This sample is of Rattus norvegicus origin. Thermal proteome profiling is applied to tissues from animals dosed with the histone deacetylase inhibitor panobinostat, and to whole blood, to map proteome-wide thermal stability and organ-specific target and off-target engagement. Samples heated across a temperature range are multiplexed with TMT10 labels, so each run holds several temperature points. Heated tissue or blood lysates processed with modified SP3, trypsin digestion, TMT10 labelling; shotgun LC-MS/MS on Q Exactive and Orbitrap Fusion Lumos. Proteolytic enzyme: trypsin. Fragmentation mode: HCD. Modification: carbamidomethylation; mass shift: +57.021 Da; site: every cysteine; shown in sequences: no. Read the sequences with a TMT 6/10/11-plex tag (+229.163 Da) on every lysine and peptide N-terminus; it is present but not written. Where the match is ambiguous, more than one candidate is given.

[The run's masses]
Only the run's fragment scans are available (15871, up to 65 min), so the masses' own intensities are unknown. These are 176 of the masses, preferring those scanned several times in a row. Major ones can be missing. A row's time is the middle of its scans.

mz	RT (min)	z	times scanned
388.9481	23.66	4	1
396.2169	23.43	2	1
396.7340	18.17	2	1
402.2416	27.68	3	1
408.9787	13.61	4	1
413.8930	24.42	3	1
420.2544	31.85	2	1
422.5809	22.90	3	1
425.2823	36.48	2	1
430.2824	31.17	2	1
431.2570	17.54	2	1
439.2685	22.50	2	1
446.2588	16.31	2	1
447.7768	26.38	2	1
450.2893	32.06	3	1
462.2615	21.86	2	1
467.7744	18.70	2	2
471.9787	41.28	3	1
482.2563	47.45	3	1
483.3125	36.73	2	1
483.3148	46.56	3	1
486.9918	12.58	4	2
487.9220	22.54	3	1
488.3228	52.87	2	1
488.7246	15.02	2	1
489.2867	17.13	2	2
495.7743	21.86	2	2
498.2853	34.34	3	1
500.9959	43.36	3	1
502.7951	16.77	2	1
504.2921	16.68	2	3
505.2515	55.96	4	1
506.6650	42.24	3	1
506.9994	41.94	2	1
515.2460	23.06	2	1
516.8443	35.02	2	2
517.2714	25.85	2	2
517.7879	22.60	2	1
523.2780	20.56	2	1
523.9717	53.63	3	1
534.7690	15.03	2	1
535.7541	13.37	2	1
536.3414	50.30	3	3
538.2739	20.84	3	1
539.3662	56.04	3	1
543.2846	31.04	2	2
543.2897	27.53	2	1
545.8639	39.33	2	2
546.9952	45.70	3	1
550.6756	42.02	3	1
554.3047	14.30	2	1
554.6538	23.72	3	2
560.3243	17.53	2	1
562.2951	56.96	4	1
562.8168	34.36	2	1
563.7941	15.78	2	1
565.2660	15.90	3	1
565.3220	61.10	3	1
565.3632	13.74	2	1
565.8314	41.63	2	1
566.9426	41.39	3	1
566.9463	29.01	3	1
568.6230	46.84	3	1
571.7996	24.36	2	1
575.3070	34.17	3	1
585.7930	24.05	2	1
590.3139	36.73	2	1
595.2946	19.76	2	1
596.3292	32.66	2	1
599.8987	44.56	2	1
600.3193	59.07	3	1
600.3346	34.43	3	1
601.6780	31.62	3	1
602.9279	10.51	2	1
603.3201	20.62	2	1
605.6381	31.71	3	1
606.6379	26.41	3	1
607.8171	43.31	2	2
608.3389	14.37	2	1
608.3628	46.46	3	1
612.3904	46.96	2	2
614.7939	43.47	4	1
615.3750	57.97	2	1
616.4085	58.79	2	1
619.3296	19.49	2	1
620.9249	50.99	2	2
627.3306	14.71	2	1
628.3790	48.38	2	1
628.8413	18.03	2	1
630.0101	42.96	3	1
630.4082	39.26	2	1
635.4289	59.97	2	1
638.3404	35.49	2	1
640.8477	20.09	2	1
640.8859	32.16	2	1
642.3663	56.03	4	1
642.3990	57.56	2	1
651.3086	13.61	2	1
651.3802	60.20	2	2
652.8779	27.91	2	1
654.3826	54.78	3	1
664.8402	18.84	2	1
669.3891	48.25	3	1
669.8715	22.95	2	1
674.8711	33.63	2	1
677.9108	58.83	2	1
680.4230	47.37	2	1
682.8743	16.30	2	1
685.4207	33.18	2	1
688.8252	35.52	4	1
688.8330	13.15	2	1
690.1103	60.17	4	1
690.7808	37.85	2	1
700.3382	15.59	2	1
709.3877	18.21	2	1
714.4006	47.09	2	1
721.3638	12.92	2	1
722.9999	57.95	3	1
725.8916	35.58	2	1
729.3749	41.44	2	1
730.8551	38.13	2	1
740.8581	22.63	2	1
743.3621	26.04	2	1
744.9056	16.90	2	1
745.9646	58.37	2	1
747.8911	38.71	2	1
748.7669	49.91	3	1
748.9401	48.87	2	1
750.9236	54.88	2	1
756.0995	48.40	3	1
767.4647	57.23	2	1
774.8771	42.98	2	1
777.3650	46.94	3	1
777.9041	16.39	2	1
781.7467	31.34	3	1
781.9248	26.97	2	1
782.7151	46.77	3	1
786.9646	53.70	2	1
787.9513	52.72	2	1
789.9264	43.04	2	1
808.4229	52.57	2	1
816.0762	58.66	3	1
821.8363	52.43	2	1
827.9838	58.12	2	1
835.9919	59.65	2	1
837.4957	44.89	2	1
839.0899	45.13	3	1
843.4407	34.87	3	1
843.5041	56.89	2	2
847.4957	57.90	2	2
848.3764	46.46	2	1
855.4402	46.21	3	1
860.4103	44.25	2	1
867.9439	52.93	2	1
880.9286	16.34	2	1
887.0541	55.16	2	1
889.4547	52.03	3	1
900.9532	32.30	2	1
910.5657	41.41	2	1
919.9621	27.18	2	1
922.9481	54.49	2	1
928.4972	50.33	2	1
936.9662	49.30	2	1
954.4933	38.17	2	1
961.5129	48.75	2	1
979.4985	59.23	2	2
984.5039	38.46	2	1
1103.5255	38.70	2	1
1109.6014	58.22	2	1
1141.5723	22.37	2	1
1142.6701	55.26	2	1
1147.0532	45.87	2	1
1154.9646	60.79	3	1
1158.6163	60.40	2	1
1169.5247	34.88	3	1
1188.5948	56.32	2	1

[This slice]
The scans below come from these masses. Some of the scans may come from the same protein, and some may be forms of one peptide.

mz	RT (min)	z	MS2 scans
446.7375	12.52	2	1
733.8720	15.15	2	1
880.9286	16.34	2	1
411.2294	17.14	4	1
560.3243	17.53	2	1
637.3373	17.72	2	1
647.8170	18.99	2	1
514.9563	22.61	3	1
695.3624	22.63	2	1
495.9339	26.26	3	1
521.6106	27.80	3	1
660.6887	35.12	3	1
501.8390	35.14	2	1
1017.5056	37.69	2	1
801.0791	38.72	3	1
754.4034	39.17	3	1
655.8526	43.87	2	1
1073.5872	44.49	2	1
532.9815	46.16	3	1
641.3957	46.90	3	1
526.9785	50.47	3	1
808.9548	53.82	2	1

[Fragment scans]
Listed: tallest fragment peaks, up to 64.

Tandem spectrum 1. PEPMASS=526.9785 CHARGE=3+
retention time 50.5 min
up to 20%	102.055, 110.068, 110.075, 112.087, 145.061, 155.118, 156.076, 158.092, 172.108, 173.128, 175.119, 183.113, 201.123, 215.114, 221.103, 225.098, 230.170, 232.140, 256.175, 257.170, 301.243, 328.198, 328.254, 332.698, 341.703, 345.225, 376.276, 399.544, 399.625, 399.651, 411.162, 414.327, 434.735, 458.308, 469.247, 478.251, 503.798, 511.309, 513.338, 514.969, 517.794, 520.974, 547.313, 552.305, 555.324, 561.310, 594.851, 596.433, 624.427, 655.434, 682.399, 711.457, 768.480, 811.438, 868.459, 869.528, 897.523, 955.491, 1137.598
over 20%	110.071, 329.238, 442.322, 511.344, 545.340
Best match: VIS(-h2o)LSGEHSIIGR (confidence 90%)
Identified fragments:
175.119: y1
232.140: y2
345.225: y3
458.308: y4
545.340: y5
682.399: y6
341.703: y6++
811.438: y7
868.459: y8
434.735: y8++
955.491: y9
478.251: y9++
1137.598: y11
329.238: b1
442.322: b2
511.344: b3
624.427: b4
711.457: b5
768.480: b6
897.523: b7
517.794: b8++
561.310: b9++
158.092: y1-NH3
215.114: y2-NH3
328.198: y3-NH3
332.698: y6-H2O++
469.247: y9-H2O++
552.305: b9-H2O++
301.243: a1
414.327: a2
596.433: a4
869.528: a7
520.974: precursor-H2O+++
145.061: int. SG
155.118: int. IS(-h2o)-CO
173.128: int. LS-CO
183.113: int. IS(-h2o)
201.123: int. LS
225.098: int. HS
411.162: int. SGEH
102.055: immonium E
110.071: immonium H
112.087: immonium R-NH3
230.170: tag ion

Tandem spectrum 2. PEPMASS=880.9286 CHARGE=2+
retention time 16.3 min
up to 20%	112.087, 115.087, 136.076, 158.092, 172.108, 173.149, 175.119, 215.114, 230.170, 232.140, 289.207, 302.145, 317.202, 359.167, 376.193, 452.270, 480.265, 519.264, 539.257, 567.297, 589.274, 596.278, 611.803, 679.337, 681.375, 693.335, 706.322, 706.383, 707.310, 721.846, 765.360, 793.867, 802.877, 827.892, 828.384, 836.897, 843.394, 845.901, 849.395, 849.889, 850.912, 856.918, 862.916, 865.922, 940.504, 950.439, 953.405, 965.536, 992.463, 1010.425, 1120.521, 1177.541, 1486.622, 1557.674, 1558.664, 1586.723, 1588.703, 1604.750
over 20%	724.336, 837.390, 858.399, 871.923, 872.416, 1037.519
Best match: SYSR(me2)GGGDQGYGSGR (confidence 90%)
Identified fragments:
175.119: y1
232.140: y2
376.193: y4
539.257: y5
596.278: y6
724.336: y7
953.405: y10
1010.425: y11
317.202: b1
480.265: b2
567.297: b3
1037.519: b8
519.264: b8++
611.803: b10++
693.335: b11++
721.846: b12++
765.360: b13++
793.867: b14++
158.092: y1-NH3
215.114: y2-NH3
302.145: y3-NH3
359.167: y4-NH3
706.322: y7-H2O
707.310: y7-NH3
1177.541: y12-NH3
589.274: y12-NH3++
289.207: a1
452.270: a2
871.923: precursor-H2O++
872.416: precursor-NH3++
112.087: immonium R-NH3
136.076: immonium Y
230.170: tag ion

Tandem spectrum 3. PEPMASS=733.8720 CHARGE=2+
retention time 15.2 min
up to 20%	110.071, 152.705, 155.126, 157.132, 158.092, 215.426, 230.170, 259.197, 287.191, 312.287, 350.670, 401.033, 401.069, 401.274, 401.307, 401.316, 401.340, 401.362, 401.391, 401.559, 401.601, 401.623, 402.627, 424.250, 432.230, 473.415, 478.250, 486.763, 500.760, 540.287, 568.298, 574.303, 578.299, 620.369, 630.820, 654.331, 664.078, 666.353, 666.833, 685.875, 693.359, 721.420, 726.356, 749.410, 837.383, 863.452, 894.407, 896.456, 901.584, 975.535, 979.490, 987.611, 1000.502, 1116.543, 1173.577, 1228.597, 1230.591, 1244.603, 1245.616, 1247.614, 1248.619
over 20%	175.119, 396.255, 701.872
Best match: GHM(ox)LENHVER (confidence 99%)
Identified fragments:
175.119: y1
540.287: y4
654.331: y5
896.456: y7
287.191: b1
424.250: b2
158.092: y1-NH3
979.490: y8-CH4SO
620.369: b4-CH4SO
666.353: b4-H2O
749.410: b5-CH4SO
863.452: b6-CH4SO
259.197: a1
396.255: a2
701.872: precursor-CH4SO++
110.071: immonium H
230.170: tag ion

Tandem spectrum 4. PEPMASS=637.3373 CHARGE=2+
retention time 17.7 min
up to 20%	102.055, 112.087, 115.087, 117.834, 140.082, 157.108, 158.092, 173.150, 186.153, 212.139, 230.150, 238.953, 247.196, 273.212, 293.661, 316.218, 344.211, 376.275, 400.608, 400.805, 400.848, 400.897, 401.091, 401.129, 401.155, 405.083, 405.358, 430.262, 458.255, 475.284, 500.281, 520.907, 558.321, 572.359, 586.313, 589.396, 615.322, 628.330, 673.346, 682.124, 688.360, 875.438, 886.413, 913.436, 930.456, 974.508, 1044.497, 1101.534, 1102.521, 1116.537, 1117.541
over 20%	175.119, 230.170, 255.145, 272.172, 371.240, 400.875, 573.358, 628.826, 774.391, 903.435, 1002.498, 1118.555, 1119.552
Best match: NNQSTEVPR (confidence 99%)
Identified fragments:
175.119: y1
272.172: y2
371.240: y3
500.281: y4
688.360: y6
930.456: y8
344.211: b1
458.255: b2
586.313: b3
673.346: b4
774.391: b5
903.435: b6
1002.498: b7
157.108: y1-H2O
158.092: y1-NH3
255.145: y2-NH3
913.436: y8-NH3
886.413: b6-NH3
316.218: a1
430.262: a2
558.321: a3
875.438: a6
974.508: a7
628.330: precursor-H2O++
628.826: precursor-NH3++
102.055: immonium E
112.087: immonium R-NH3
230.170: tag ion

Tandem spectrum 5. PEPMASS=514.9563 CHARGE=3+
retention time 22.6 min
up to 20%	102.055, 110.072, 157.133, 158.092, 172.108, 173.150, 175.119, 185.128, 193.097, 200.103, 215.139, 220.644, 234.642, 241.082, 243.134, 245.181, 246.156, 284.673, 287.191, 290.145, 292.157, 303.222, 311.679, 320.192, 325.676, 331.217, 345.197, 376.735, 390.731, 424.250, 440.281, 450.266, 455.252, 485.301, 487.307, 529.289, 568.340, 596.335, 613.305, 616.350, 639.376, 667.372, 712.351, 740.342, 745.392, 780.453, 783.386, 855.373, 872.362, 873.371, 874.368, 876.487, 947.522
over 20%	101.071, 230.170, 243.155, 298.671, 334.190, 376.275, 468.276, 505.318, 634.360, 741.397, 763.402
Best match: THQALEEEK (confidence 99%)
Identified fragments:
376.275: y1
505.318: y2
634.360: y3
763.402: y4
876.487: y5
947.522: y6
331.217: b1
468.276: b2
234.642: b2++
596.335: b3
298.671: b3++
667.372: b4
334.190: b4++
780.453: b5
390.731: b5++
455.252: b6++
487.307: y2-H2O
616.350: y3-H2O
745.392: y4-H2O
529.289: y7-H2O++
450.266: b2-H2O
325.676: b4-NH3++
303.222: a1
440.281: a2
568.340: a3
639.376: a4
157.133: int. AL-CO
172.108: int. QA-CO
185.128: int. AL
200.103: int. QA
215.139: int. LE-CO
243.134: int. LE
101.071: immonium Q
102.055: immonium E
110.072: immonium H
230.170: tag ion

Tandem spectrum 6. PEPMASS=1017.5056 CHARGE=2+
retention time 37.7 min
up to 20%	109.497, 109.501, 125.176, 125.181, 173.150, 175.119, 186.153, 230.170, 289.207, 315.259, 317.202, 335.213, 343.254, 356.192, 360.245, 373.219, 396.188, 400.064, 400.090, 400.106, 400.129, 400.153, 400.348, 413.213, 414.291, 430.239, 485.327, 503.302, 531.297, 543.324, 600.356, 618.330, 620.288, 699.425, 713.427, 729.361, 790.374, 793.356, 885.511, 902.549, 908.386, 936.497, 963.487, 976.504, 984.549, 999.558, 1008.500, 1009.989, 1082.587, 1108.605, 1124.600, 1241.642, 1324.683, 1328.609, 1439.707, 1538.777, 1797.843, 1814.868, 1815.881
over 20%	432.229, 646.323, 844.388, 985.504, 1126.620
Best match: SDVDM(ox)DPGSATAVLGPTR (confidence 99%)
Identified fragments:
175.119: y1
373.219: y3
430.239: y4
543.324: y5
713.427: y7
885.511: y9
1126.620: y12
1241.642: y13
317.202: b1
432.229: b2
531.297: b3
646.323: b4
793.356: b5
908.386: b6
356.192: y3-NH3
413.213: y4-NH3
1108.605: y12-H2O
1324.683: y14-CH4SO
1439.707: y15-CH4SO
1538.777: y16-CH4SO
729.361: b5-CH4SO
844.388: b6-CH4SO
1328.609: b12-CH4SO
289.207: a1
503.302: a3
618.330: a4
985.504: precursor-CH4SO++
1008.500: precursor-H2O++
230.170: tag ion

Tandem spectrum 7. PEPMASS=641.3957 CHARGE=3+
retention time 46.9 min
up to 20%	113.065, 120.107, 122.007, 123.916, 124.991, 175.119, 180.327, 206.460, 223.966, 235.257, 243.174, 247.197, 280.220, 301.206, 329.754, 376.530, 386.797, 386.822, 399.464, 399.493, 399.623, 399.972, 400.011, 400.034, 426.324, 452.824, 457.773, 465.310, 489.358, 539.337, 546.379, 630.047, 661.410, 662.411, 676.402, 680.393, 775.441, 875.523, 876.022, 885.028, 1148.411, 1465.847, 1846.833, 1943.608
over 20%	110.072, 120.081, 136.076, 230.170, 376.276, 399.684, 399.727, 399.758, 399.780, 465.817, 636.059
Best match: not identified

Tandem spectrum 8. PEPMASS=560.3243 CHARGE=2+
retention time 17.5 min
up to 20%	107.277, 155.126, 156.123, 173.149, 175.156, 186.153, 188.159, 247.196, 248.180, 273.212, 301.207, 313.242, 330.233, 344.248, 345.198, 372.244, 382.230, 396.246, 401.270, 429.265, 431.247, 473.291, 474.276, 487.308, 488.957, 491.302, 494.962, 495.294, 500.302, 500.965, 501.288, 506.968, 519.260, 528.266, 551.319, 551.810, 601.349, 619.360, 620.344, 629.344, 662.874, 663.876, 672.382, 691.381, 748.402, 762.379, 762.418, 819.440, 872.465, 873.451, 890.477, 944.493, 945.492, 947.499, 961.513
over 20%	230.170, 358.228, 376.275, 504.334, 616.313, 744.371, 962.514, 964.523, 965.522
Best match: AGAATSRTR (confidence 80%)
Identified fragments:
620.344: y5
691.381: y6
762.418: y7
819.440: y8
301.207: b1
358.228: b2
429.265: b3
500.302: b4
601.349: b5
501.288: y4-H2O
273.212: a1
330.233: a2
401.270: a3
551.319: precursor-H2O++
551.810: precursor-NH3++
230.170: tag ion

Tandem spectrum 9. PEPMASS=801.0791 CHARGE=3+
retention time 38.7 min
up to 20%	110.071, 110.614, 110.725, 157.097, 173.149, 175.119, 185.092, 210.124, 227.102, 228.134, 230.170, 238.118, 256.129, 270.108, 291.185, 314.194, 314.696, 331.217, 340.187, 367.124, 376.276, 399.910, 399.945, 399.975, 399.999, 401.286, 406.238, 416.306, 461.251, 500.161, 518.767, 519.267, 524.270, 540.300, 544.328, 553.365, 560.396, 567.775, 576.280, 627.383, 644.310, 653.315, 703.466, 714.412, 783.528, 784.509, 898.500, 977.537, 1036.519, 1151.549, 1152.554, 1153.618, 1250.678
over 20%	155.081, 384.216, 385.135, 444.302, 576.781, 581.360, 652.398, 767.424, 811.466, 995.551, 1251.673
Best match: TLHADPGDDPGTPSPSPEIIR (confidence 99%)
Identified fragments:
175.119: y1
401.286: y3
627.383: y5
314.194: y5++
714.412: y6
811.466: y7
406.238: y7++
898.500: y8
995.551: y9
1153.618: y11
1250.678: y12
331.217: b1
444.302: b2
581.360: b3
291.185: b3++
652.398: b4
767.424: b5
384.216: b5++
461.251: b7++
1036.519: b8
518.767: b8++
1151.549: b9
576.280: b9++
653.315: b11++
977.537: y9-H2O
644.310: b11-H2O++
416.306: a2
553.365: a3
155.081: int. PG
157.097: int. PS-CO
185.092: int. PS
227.102: int. PE
238.118: int. PGT-H2O
256.129: int. PGT
270.108: int. DPG
340.187: int. PEI
385.135: int. DPGD
524.270: int. PSPEI
110.071: immonium H
230.170: tag ion
1152.554: b9 isotope

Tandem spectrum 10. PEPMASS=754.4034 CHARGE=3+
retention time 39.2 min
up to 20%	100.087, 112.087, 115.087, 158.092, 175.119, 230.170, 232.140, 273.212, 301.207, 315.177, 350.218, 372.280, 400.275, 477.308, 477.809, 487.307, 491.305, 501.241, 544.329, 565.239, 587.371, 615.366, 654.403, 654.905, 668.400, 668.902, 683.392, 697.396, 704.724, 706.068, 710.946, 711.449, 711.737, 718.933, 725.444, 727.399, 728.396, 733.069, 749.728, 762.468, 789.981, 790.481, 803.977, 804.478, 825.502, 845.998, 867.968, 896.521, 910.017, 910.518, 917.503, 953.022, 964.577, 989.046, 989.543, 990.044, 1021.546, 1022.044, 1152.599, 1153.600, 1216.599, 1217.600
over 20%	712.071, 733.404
Best match: AVSGAPLRPGTVLGTM(ox)EM(ox)GR (confidence 99%)
Identified fragments:
175.119: y1
232.140: y2
301.207: b1
400.275: b2
487.307: b3
544.329: b4
615.366: b5
825.502: b7
491.305: b8++
668.400: b12++
803.977: b15++
158.092: y1-NH3
315.177: y3-CH4SO
1216.599: y12-CH4SO
964.577: b8-NH3
273.212: a1
372.280: a2
587.371: a5
733.069: precursor-CH4SO+++
112.087: immonium R-NH3
230.170: tag ion
668.902: b12++ isotope
804.478: b15++ isotope
1217.600: y12-CH4SO isotope

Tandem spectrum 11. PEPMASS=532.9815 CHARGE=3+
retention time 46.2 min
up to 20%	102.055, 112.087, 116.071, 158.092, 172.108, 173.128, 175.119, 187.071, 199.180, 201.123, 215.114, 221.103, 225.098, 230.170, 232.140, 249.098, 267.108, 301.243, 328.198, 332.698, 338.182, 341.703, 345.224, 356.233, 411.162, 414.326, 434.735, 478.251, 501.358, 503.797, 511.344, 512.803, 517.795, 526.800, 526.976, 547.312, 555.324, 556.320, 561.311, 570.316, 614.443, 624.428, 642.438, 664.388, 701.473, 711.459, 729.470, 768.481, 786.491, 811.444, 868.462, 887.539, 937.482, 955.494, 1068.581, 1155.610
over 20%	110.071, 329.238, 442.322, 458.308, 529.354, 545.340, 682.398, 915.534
Relative to scan 1, this peptide measures about 18.01 Da heavier. Recurring here: that scan's y5, y6, y6++, y7, y8, y8++, y9 and y9++. Shifted by that mass: that scan's b3 to 529.354, b4 to 642.438, b5 to 729.470, b6 to 786.491, b7 to 915.534.
Best match: VISLSGEHSIIGR (confidence 99%)
Identified fragments:
175.119: y1
232.140: y2
345.224: y3
458.308: y4
545.340: y5
682.398: y6
341.703: y6++
811.444: y7
868.462: y8
434.735: y8++
955.494: y9
478.251: y9++
1068.581: y10
1155.610: y11
329.238: b1
442.322: b2
529.354: b3
642.438: b4
729.470: b5
786.491: b6
915.534: b7
526.800: b8++
570.316: b9++
158.092: y1-NH3
215.114: y2-NH3
328.198: y3-NH3
664.388: y6-H2O
332.698: y6-H2O++
937.482: y9-H2O
511.344: b3-H2O
624.428: b4-H2O
711.459: b5-H2O
768.481: b6-H2O
517.795: b8-H2O++
561.311: b9-H2O++
301.243: a1
414.326: a2
501.358: a3
614.443: a4
701.473: a5
887.539: a7
526.976: precursor-H2O+++
173.128: int. IS-CO
187.071: int. GE
201.123: int. IS
225.098: int. HS
249.098: int. EH-H2O
267.108: int. EH
338.182: int. HSI
411.162: int. SGEH
102.055: immonium E
110.071: immonium H
112.087: immonium R-NH3
230.170: tag ion

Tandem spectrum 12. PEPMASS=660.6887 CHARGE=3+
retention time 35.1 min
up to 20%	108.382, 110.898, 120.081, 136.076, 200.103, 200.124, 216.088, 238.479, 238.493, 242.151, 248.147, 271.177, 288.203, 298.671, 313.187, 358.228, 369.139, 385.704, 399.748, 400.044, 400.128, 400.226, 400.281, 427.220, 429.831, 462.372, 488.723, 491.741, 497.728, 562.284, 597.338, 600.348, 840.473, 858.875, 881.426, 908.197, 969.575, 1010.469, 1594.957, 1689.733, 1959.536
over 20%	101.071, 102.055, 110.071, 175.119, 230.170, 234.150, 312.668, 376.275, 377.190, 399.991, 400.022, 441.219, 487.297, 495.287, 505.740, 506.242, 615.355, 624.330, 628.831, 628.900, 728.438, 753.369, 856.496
Best match: QHEEQELQLQAQLR via the M+1 peak (confidence 99%)
Identified fragments:
175.119: y1
288.203: y2
487.297: y4
615.355: y5
728.438: y6
856.496: y7
969.575: y8
358.228: b1
495.287: b2
248.147: b2++
624.330: b3
312.668: b3++
753.369: b4
377.190: b4++
881.426: b5
441.219: b5++
1010.469: b6
505.740: b6++
562.284: b7++
271.177: y2-NH3
200.124: y3-NH3++
200.103: int. QA
242.151: int. LQ
313.187: int. LQA
101.071: immonium Q
102.055: immonium E
110.071: immonium H
230.170: tag ion
506.242: b6++ isotope

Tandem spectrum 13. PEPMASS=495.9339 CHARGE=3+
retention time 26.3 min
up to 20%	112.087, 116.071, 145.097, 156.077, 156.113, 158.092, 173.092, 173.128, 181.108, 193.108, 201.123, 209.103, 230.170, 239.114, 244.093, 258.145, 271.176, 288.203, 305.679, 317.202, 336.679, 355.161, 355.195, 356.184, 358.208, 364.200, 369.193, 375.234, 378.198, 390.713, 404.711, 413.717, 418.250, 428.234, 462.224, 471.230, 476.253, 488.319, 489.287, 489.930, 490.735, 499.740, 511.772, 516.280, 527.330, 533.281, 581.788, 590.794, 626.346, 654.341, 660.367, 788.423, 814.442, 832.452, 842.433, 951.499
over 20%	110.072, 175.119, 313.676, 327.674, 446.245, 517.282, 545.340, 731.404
Best match: SEAHTADGISIR (confidence 99%)
Identified fragments:
175.119: y1
288.203: y2
375.234: y3
488.319: y4
545.340: y5
660.367: y6
731.404: y7
832.452: y8
317.202: b1
446.245: b2
517.282: b3
654.341: b4
327.674: b4++
378.198: b5++
413.717: b6++
471.230: b7++
499.740: b8++
158.092: y1-NH3
271.176: y2-NH3
358.208: y3-NH3
527.330: y5-H2O
814.442: y8-H2O
951.499: y9-H2O
476.253: y9-H2O++
511.772: y10-H2O++
428.234: b2-H2O
369.193: b5-H2O++
404.711: b6-H2O++
462.224: b7-H2O++
490.735: b8-H2O++
590.794: b10-H2O++
418.250: a2
489.287: a3
626.346: a4
489.930: precursor-H2O+++
145.097: int. TA-CO
173.092: int. TA
173.128: int. IS-CO
181.108: int. AH-CO
201.123: int. IS
209.103: int. AH
239.114: int. HT
244.093: int. ADG
258.145: int. GIS
110.072: immonium H
112.087: immonium R-NH3
230.170: tag ion

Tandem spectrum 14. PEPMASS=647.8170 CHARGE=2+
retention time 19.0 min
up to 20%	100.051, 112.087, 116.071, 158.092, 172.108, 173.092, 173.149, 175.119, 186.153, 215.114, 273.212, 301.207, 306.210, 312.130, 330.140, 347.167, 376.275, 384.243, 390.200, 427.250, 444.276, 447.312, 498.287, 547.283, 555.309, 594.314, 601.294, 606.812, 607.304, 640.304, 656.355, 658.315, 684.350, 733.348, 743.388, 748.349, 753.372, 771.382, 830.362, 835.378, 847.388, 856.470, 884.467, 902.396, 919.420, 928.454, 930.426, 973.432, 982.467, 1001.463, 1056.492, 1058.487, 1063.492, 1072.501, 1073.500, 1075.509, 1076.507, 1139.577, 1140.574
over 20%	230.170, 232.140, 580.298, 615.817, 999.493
Best match: AM(ox)NGESLDGR (confidence 99%)
Identified fragments:
175.119: y1
232.140: y2
347.167: y3
547.283: y5
733.348: y7
847.388: y8
301.207: b1
748.349: b5
835.378: b6
1063.492: b8
158.092: y1-NH3
215.114: y2-NH3
330.140: y3-NH3
658.315: y6-H2O
830.362: y8-NH3
930.426: y9-CH4SO
384.243: b2-CH4SO
498.287: b3-CH4SO
555.309: b4-CH4SO
601.294: b4-H2O
684.350: b5-CH4SO
771.382: b6-CH4SO
884.467: b7-CH4SO
999.493: b8-CH4SO
273.212: a1
615.817: precursor-CH4SO++
112.087: immonium R-NH3
230.170: tag ion

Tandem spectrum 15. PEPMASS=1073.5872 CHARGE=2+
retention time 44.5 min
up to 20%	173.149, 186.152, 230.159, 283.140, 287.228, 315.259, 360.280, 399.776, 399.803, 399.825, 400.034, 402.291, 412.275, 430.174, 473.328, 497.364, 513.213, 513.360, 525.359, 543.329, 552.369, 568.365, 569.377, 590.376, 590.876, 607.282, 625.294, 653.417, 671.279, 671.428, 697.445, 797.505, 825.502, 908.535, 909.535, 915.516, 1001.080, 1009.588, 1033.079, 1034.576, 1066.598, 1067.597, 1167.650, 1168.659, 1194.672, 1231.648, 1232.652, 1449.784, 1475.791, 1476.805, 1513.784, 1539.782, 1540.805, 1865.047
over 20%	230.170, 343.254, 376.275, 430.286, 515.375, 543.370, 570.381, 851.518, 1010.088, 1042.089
Best match: ISLPGQM(ox)TGTPM(ox)TPPK (confidence 99%)
Identified fragments:
376.275: y1
473.328: y2
570.381: y3
671.428: y4
915.516: y6
343.254: b1
430.286: b2
543.370: b3
697.445: b5
825.502: b6
1231.648: b10
552.369: y3-H2O
653.417: y4-H2O
851.518: y6-CH4SO
1009.588: y8-CH4SO
412.275: b2-H2O
525.359: b3-H2O
908.535: b7-CH4SO
1167.650: b10-CH4SO
315.259: a1
402.291: a2
515.375: a3
797.505: a6
283.140: int. PGQ
430.174: int. PGQM(ox)
230.170: tag ion
1168.659: b10-CH4SO isotope
1232.652: b10 isotope

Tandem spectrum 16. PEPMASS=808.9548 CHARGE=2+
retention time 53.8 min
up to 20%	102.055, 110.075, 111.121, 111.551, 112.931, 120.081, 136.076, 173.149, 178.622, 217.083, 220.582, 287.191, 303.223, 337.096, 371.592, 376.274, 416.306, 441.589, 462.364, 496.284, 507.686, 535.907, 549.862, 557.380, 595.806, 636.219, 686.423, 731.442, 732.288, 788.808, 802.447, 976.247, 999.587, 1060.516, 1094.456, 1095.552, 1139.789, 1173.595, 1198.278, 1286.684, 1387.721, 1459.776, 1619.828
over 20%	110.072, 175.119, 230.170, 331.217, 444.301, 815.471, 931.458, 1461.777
Best match: TLLEELASQLDR (confidence 99%)
Identified fragments:
175.119: y1
802.447: y7
1060.516: y9
1173.595: y10
1286.684: y11
331.217: b1
444.301: b2
557.380: b3
686.423: b4
815.471: b5
999.587: b7
303.223: a1
416.306: a2
102.055: immonium E
230.170: tag ion

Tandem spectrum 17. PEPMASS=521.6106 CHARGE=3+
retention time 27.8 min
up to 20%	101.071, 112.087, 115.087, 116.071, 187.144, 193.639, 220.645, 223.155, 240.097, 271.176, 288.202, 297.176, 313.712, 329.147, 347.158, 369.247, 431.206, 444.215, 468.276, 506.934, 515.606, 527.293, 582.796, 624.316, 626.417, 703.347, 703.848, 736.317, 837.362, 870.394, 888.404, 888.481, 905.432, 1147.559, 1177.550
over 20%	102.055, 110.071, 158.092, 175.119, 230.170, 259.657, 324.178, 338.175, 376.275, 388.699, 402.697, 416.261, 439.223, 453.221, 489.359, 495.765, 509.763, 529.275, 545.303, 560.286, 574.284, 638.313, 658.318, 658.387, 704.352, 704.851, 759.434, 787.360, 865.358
Best match: RCEETIEQLR (confidence 99%)
Identified fragments:
175.119: y1
288.202: y2
416.261: y3
545.303: y4
658.387: y5
759.434: y6
888.481: y7
1177.550: y9
193.639: b1++
338.175: b3++
402.697: b4++
905.432: b5
453.221: b5++
509.763: b6++
1147.559: b7
574.284: b7++
638.313: b8++
158.092: y1-NH3
271.176: y2-NH3
527.293: y4-H2O
529.275: b2-NH3
658.318: b3-NH3
787.360: b4-NH3
888.404: b5-NH3
444.215: b5-H2O++
515.606: precursor-H2O+++
101.071: immonium Q
102.055: immonium E
112.087: immonium R-NH3
230.170: tag ion

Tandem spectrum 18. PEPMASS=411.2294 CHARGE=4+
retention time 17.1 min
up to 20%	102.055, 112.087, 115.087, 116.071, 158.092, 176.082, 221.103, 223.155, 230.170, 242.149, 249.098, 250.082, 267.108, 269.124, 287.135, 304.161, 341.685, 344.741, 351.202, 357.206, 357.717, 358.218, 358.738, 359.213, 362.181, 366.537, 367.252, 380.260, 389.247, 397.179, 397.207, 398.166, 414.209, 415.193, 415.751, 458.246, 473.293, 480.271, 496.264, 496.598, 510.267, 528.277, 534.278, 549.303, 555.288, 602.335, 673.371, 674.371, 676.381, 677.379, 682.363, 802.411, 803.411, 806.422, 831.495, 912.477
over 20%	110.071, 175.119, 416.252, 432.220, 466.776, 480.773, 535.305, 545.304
Best match: EKDEHLQER (confidence 99%)
Identified fragments:
175.119: y1
304.161: y2
432.220: y3
545.304: y4
682.363: y5
341.685: y5++
359.213: b1
358.738: b2++
831.495: b3
416.252: b3++
480.773: b4++
549.303: b5++
366.537: b5+++
158.092: y1-NH3
287.135: y2-NH3
414.209: y3-H2O
415.193: y3-NH3
528.277: y4-NH3
242.149: int. LQ
249.098: int. EH-H2O
267.108: int. EH
473.293: int. KD
602.335: int. KDE
102.055: immonium E
110.071: immonium H
112.087: immonium R-NH3
230.170: tag ion

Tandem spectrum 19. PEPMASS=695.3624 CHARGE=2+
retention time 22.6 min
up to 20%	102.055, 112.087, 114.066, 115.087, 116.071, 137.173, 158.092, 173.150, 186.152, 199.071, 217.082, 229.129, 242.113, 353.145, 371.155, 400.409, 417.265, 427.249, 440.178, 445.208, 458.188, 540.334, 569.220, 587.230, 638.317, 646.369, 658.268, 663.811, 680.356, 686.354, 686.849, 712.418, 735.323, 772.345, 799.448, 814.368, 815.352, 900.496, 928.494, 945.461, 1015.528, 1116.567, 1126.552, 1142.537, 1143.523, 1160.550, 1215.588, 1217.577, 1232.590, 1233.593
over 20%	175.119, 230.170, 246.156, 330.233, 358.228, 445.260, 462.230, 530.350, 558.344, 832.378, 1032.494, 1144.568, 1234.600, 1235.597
Best match: QSLPGSESEAR (confidence 99%)
Identified fragments:
175.119: y1
246.156: y2
462.230: y4
735.323: y7
832.378: y8
945.461: y9
1032.494: y10
358.228: b1
445.260: b2
558.344: b3
712.418: b5
799.448: b6
928.494: b7
1015.528: b8
1144.568: b9
158.092: y1-NH3
229.129: y2-NH3
445.208: y4-NH3
814.368: y8-H2O
815.352: y8-NH3
427.249: b2-H2O
540.334: b3-H2O
1126.552: b9-H2O
330.233: a1
417.265: a2
530.350: a3
900.496: a7
1116.567: a9
686.354: precursor-H2O++
686.849: precursor-NH3++
199.071: int. SE-H2O
217.082: int. SE
242.113: int. PGS
371.155: int. PGSE
458.188: int. PGSES
587.230: int. PGSESE
102.055: immonium E
112.087: immonium R-NH3
230.170: tag ion

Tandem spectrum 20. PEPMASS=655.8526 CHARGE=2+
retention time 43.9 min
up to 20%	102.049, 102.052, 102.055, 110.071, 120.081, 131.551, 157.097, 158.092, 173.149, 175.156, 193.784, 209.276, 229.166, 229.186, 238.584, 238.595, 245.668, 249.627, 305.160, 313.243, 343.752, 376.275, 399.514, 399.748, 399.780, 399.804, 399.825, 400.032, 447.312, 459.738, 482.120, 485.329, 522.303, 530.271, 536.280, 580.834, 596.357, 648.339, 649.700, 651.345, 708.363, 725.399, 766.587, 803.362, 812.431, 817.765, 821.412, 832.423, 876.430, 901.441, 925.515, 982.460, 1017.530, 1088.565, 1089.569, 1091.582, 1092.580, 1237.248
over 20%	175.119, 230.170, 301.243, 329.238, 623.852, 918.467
Best match: VPSM(ox)ESLFR (confidence 99%)
Identified fragments:
175.119: y1
522.303: y4
651.345: y5
982.460: y8
329.238: b1
876.430: b6
158.092: y1-NH3
305.160: y2-NH3
821.412: y7-CH4SO
918.467: y8-CH4SO
596.357: b4-CH4SO
725.399: b5-CH4SO
812.431: b6-CH4SO
925.515: b7-CH4SO
301.243: a1
485.329: a3
623.852: precursor-CH4SO++
102.055: immonium E
120.081: immonium F
230.170: tag ion

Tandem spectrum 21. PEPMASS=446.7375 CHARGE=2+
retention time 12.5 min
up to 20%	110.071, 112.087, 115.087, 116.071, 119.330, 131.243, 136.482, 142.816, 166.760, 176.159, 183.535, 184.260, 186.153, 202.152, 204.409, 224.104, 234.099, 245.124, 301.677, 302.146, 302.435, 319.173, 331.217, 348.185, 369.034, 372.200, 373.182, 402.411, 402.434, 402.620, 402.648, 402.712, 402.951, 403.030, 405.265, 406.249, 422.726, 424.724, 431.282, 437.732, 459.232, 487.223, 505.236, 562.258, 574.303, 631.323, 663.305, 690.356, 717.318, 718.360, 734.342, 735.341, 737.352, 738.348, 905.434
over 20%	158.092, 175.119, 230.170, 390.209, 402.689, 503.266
Best match: TGN(deam)AGSR (confidence 99%)
Identified fragments:
175.119: y1
319.173: y3
390.209: y4
505.236: y5
562.258: y6
331.217: b1
503.266: b3
574.303: b4
631.323: b5
718.360: b6
158.092: y1-NH3
245.124: y2-NH3
302.146: y3-NH3
372.200: y4-H2O
373.182: y4-NH3
487.223: y5-H2O
690.356: a6
437.732: precursor-H2O++
112.087: immonium R-NH3
230.170: tag ion

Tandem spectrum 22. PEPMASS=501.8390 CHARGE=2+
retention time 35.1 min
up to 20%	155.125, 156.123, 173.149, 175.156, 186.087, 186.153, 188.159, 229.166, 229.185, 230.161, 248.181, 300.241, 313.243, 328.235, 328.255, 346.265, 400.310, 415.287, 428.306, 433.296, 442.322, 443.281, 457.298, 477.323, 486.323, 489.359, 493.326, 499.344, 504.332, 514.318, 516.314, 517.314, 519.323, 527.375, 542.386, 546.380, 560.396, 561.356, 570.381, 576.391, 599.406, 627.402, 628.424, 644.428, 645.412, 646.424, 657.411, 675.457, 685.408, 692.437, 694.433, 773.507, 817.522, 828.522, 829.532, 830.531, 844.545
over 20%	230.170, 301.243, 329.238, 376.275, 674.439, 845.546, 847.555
Best match: no confident match

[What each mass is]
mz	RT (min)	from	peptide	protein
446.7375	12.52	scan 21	TGN(deam)AGSR	Sod1
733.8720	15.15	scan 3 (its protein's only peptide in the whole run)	GHM(ox)LENHVER	Itih1 (rests on one peptide)
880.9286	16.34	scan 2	SYSR(me2)GGGDQGYGSGR	Rbm3
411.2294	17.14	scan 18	EKDEHLQER	Golga4
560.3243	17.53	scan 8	AGAATSRTR (uncertain)	Pigo, if the peptide is right
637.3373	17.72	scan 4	NNQSTEVPR	Arap1
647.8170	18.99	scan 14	AM(ox)NGESLDGR	Rbm3
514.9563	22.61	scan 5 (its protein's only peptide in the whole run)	THQALEEEK	Gucy1a2 (rests on one peptide)
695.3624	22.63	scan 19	QSLPGSESEAR	Pigo
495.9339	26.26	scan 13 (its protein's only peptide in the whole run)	SEAHTADGISIR	Lig3 (rests on one peptide)
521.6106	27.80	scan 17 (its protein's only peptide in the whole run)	RCEETIEQLR	Zcchc8 (rests on one peptide)
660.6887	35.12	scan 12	QHEEQELQLQAQLR via the M+1 peak	Golga4
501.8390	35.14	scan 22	no label	-
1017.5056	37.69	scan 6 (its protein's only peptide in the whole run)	SDVDM(ox)DPGSATAVLGPTR	Arhgef1 (rests on one peptide)
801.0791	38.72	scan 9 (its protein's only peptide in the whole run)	TLHADPGDDPGTPSPSPEIIR	Gmip (rests on one peptide)
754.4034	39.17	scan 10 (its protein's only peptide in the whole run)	AVSGAPLRPGTVLGTM(ox)EM(ox)GR	Akr7a2 (rests on one peptide)
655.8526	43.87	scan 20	VPSM(ox)ESLFR	Golga4
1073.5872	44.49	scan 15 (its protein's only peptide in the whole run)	ISLPGQM(ox)TGTPM(ox)TPPK	Gorasp2 (rests on one peptide)
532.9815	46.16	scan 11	VISLSGEHSIIGR	Sod1
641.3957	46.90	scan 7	no label	-
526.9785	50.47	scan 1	VIS(-h2o)LSGEHSIIGR	Sod1
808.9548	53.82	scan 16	TLLEELASQLDR	Golga4

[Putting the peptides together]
- Scans 1, 11 and 21: 2 peptides of Superoxide dismutase [Cu-Zn] (Sod1, P07632). These scans cover residues 104-116 and 138-144 of its 154 residues.
- Scans 2 and 14: 2 peptides of RNA-binding protein 3 (Rbm3, A6KP47). These scans cover residues 66-75 and 102-116 of its 156 residues.
- Scans 12, 16, 18 and 20: 4 peptides of Golgin subfamily A member 4 (Golga4, Q5U4E6). These scans cover residues 102-110, 813-821, 1249-1260 and 1443-1456 of its 2259 residues.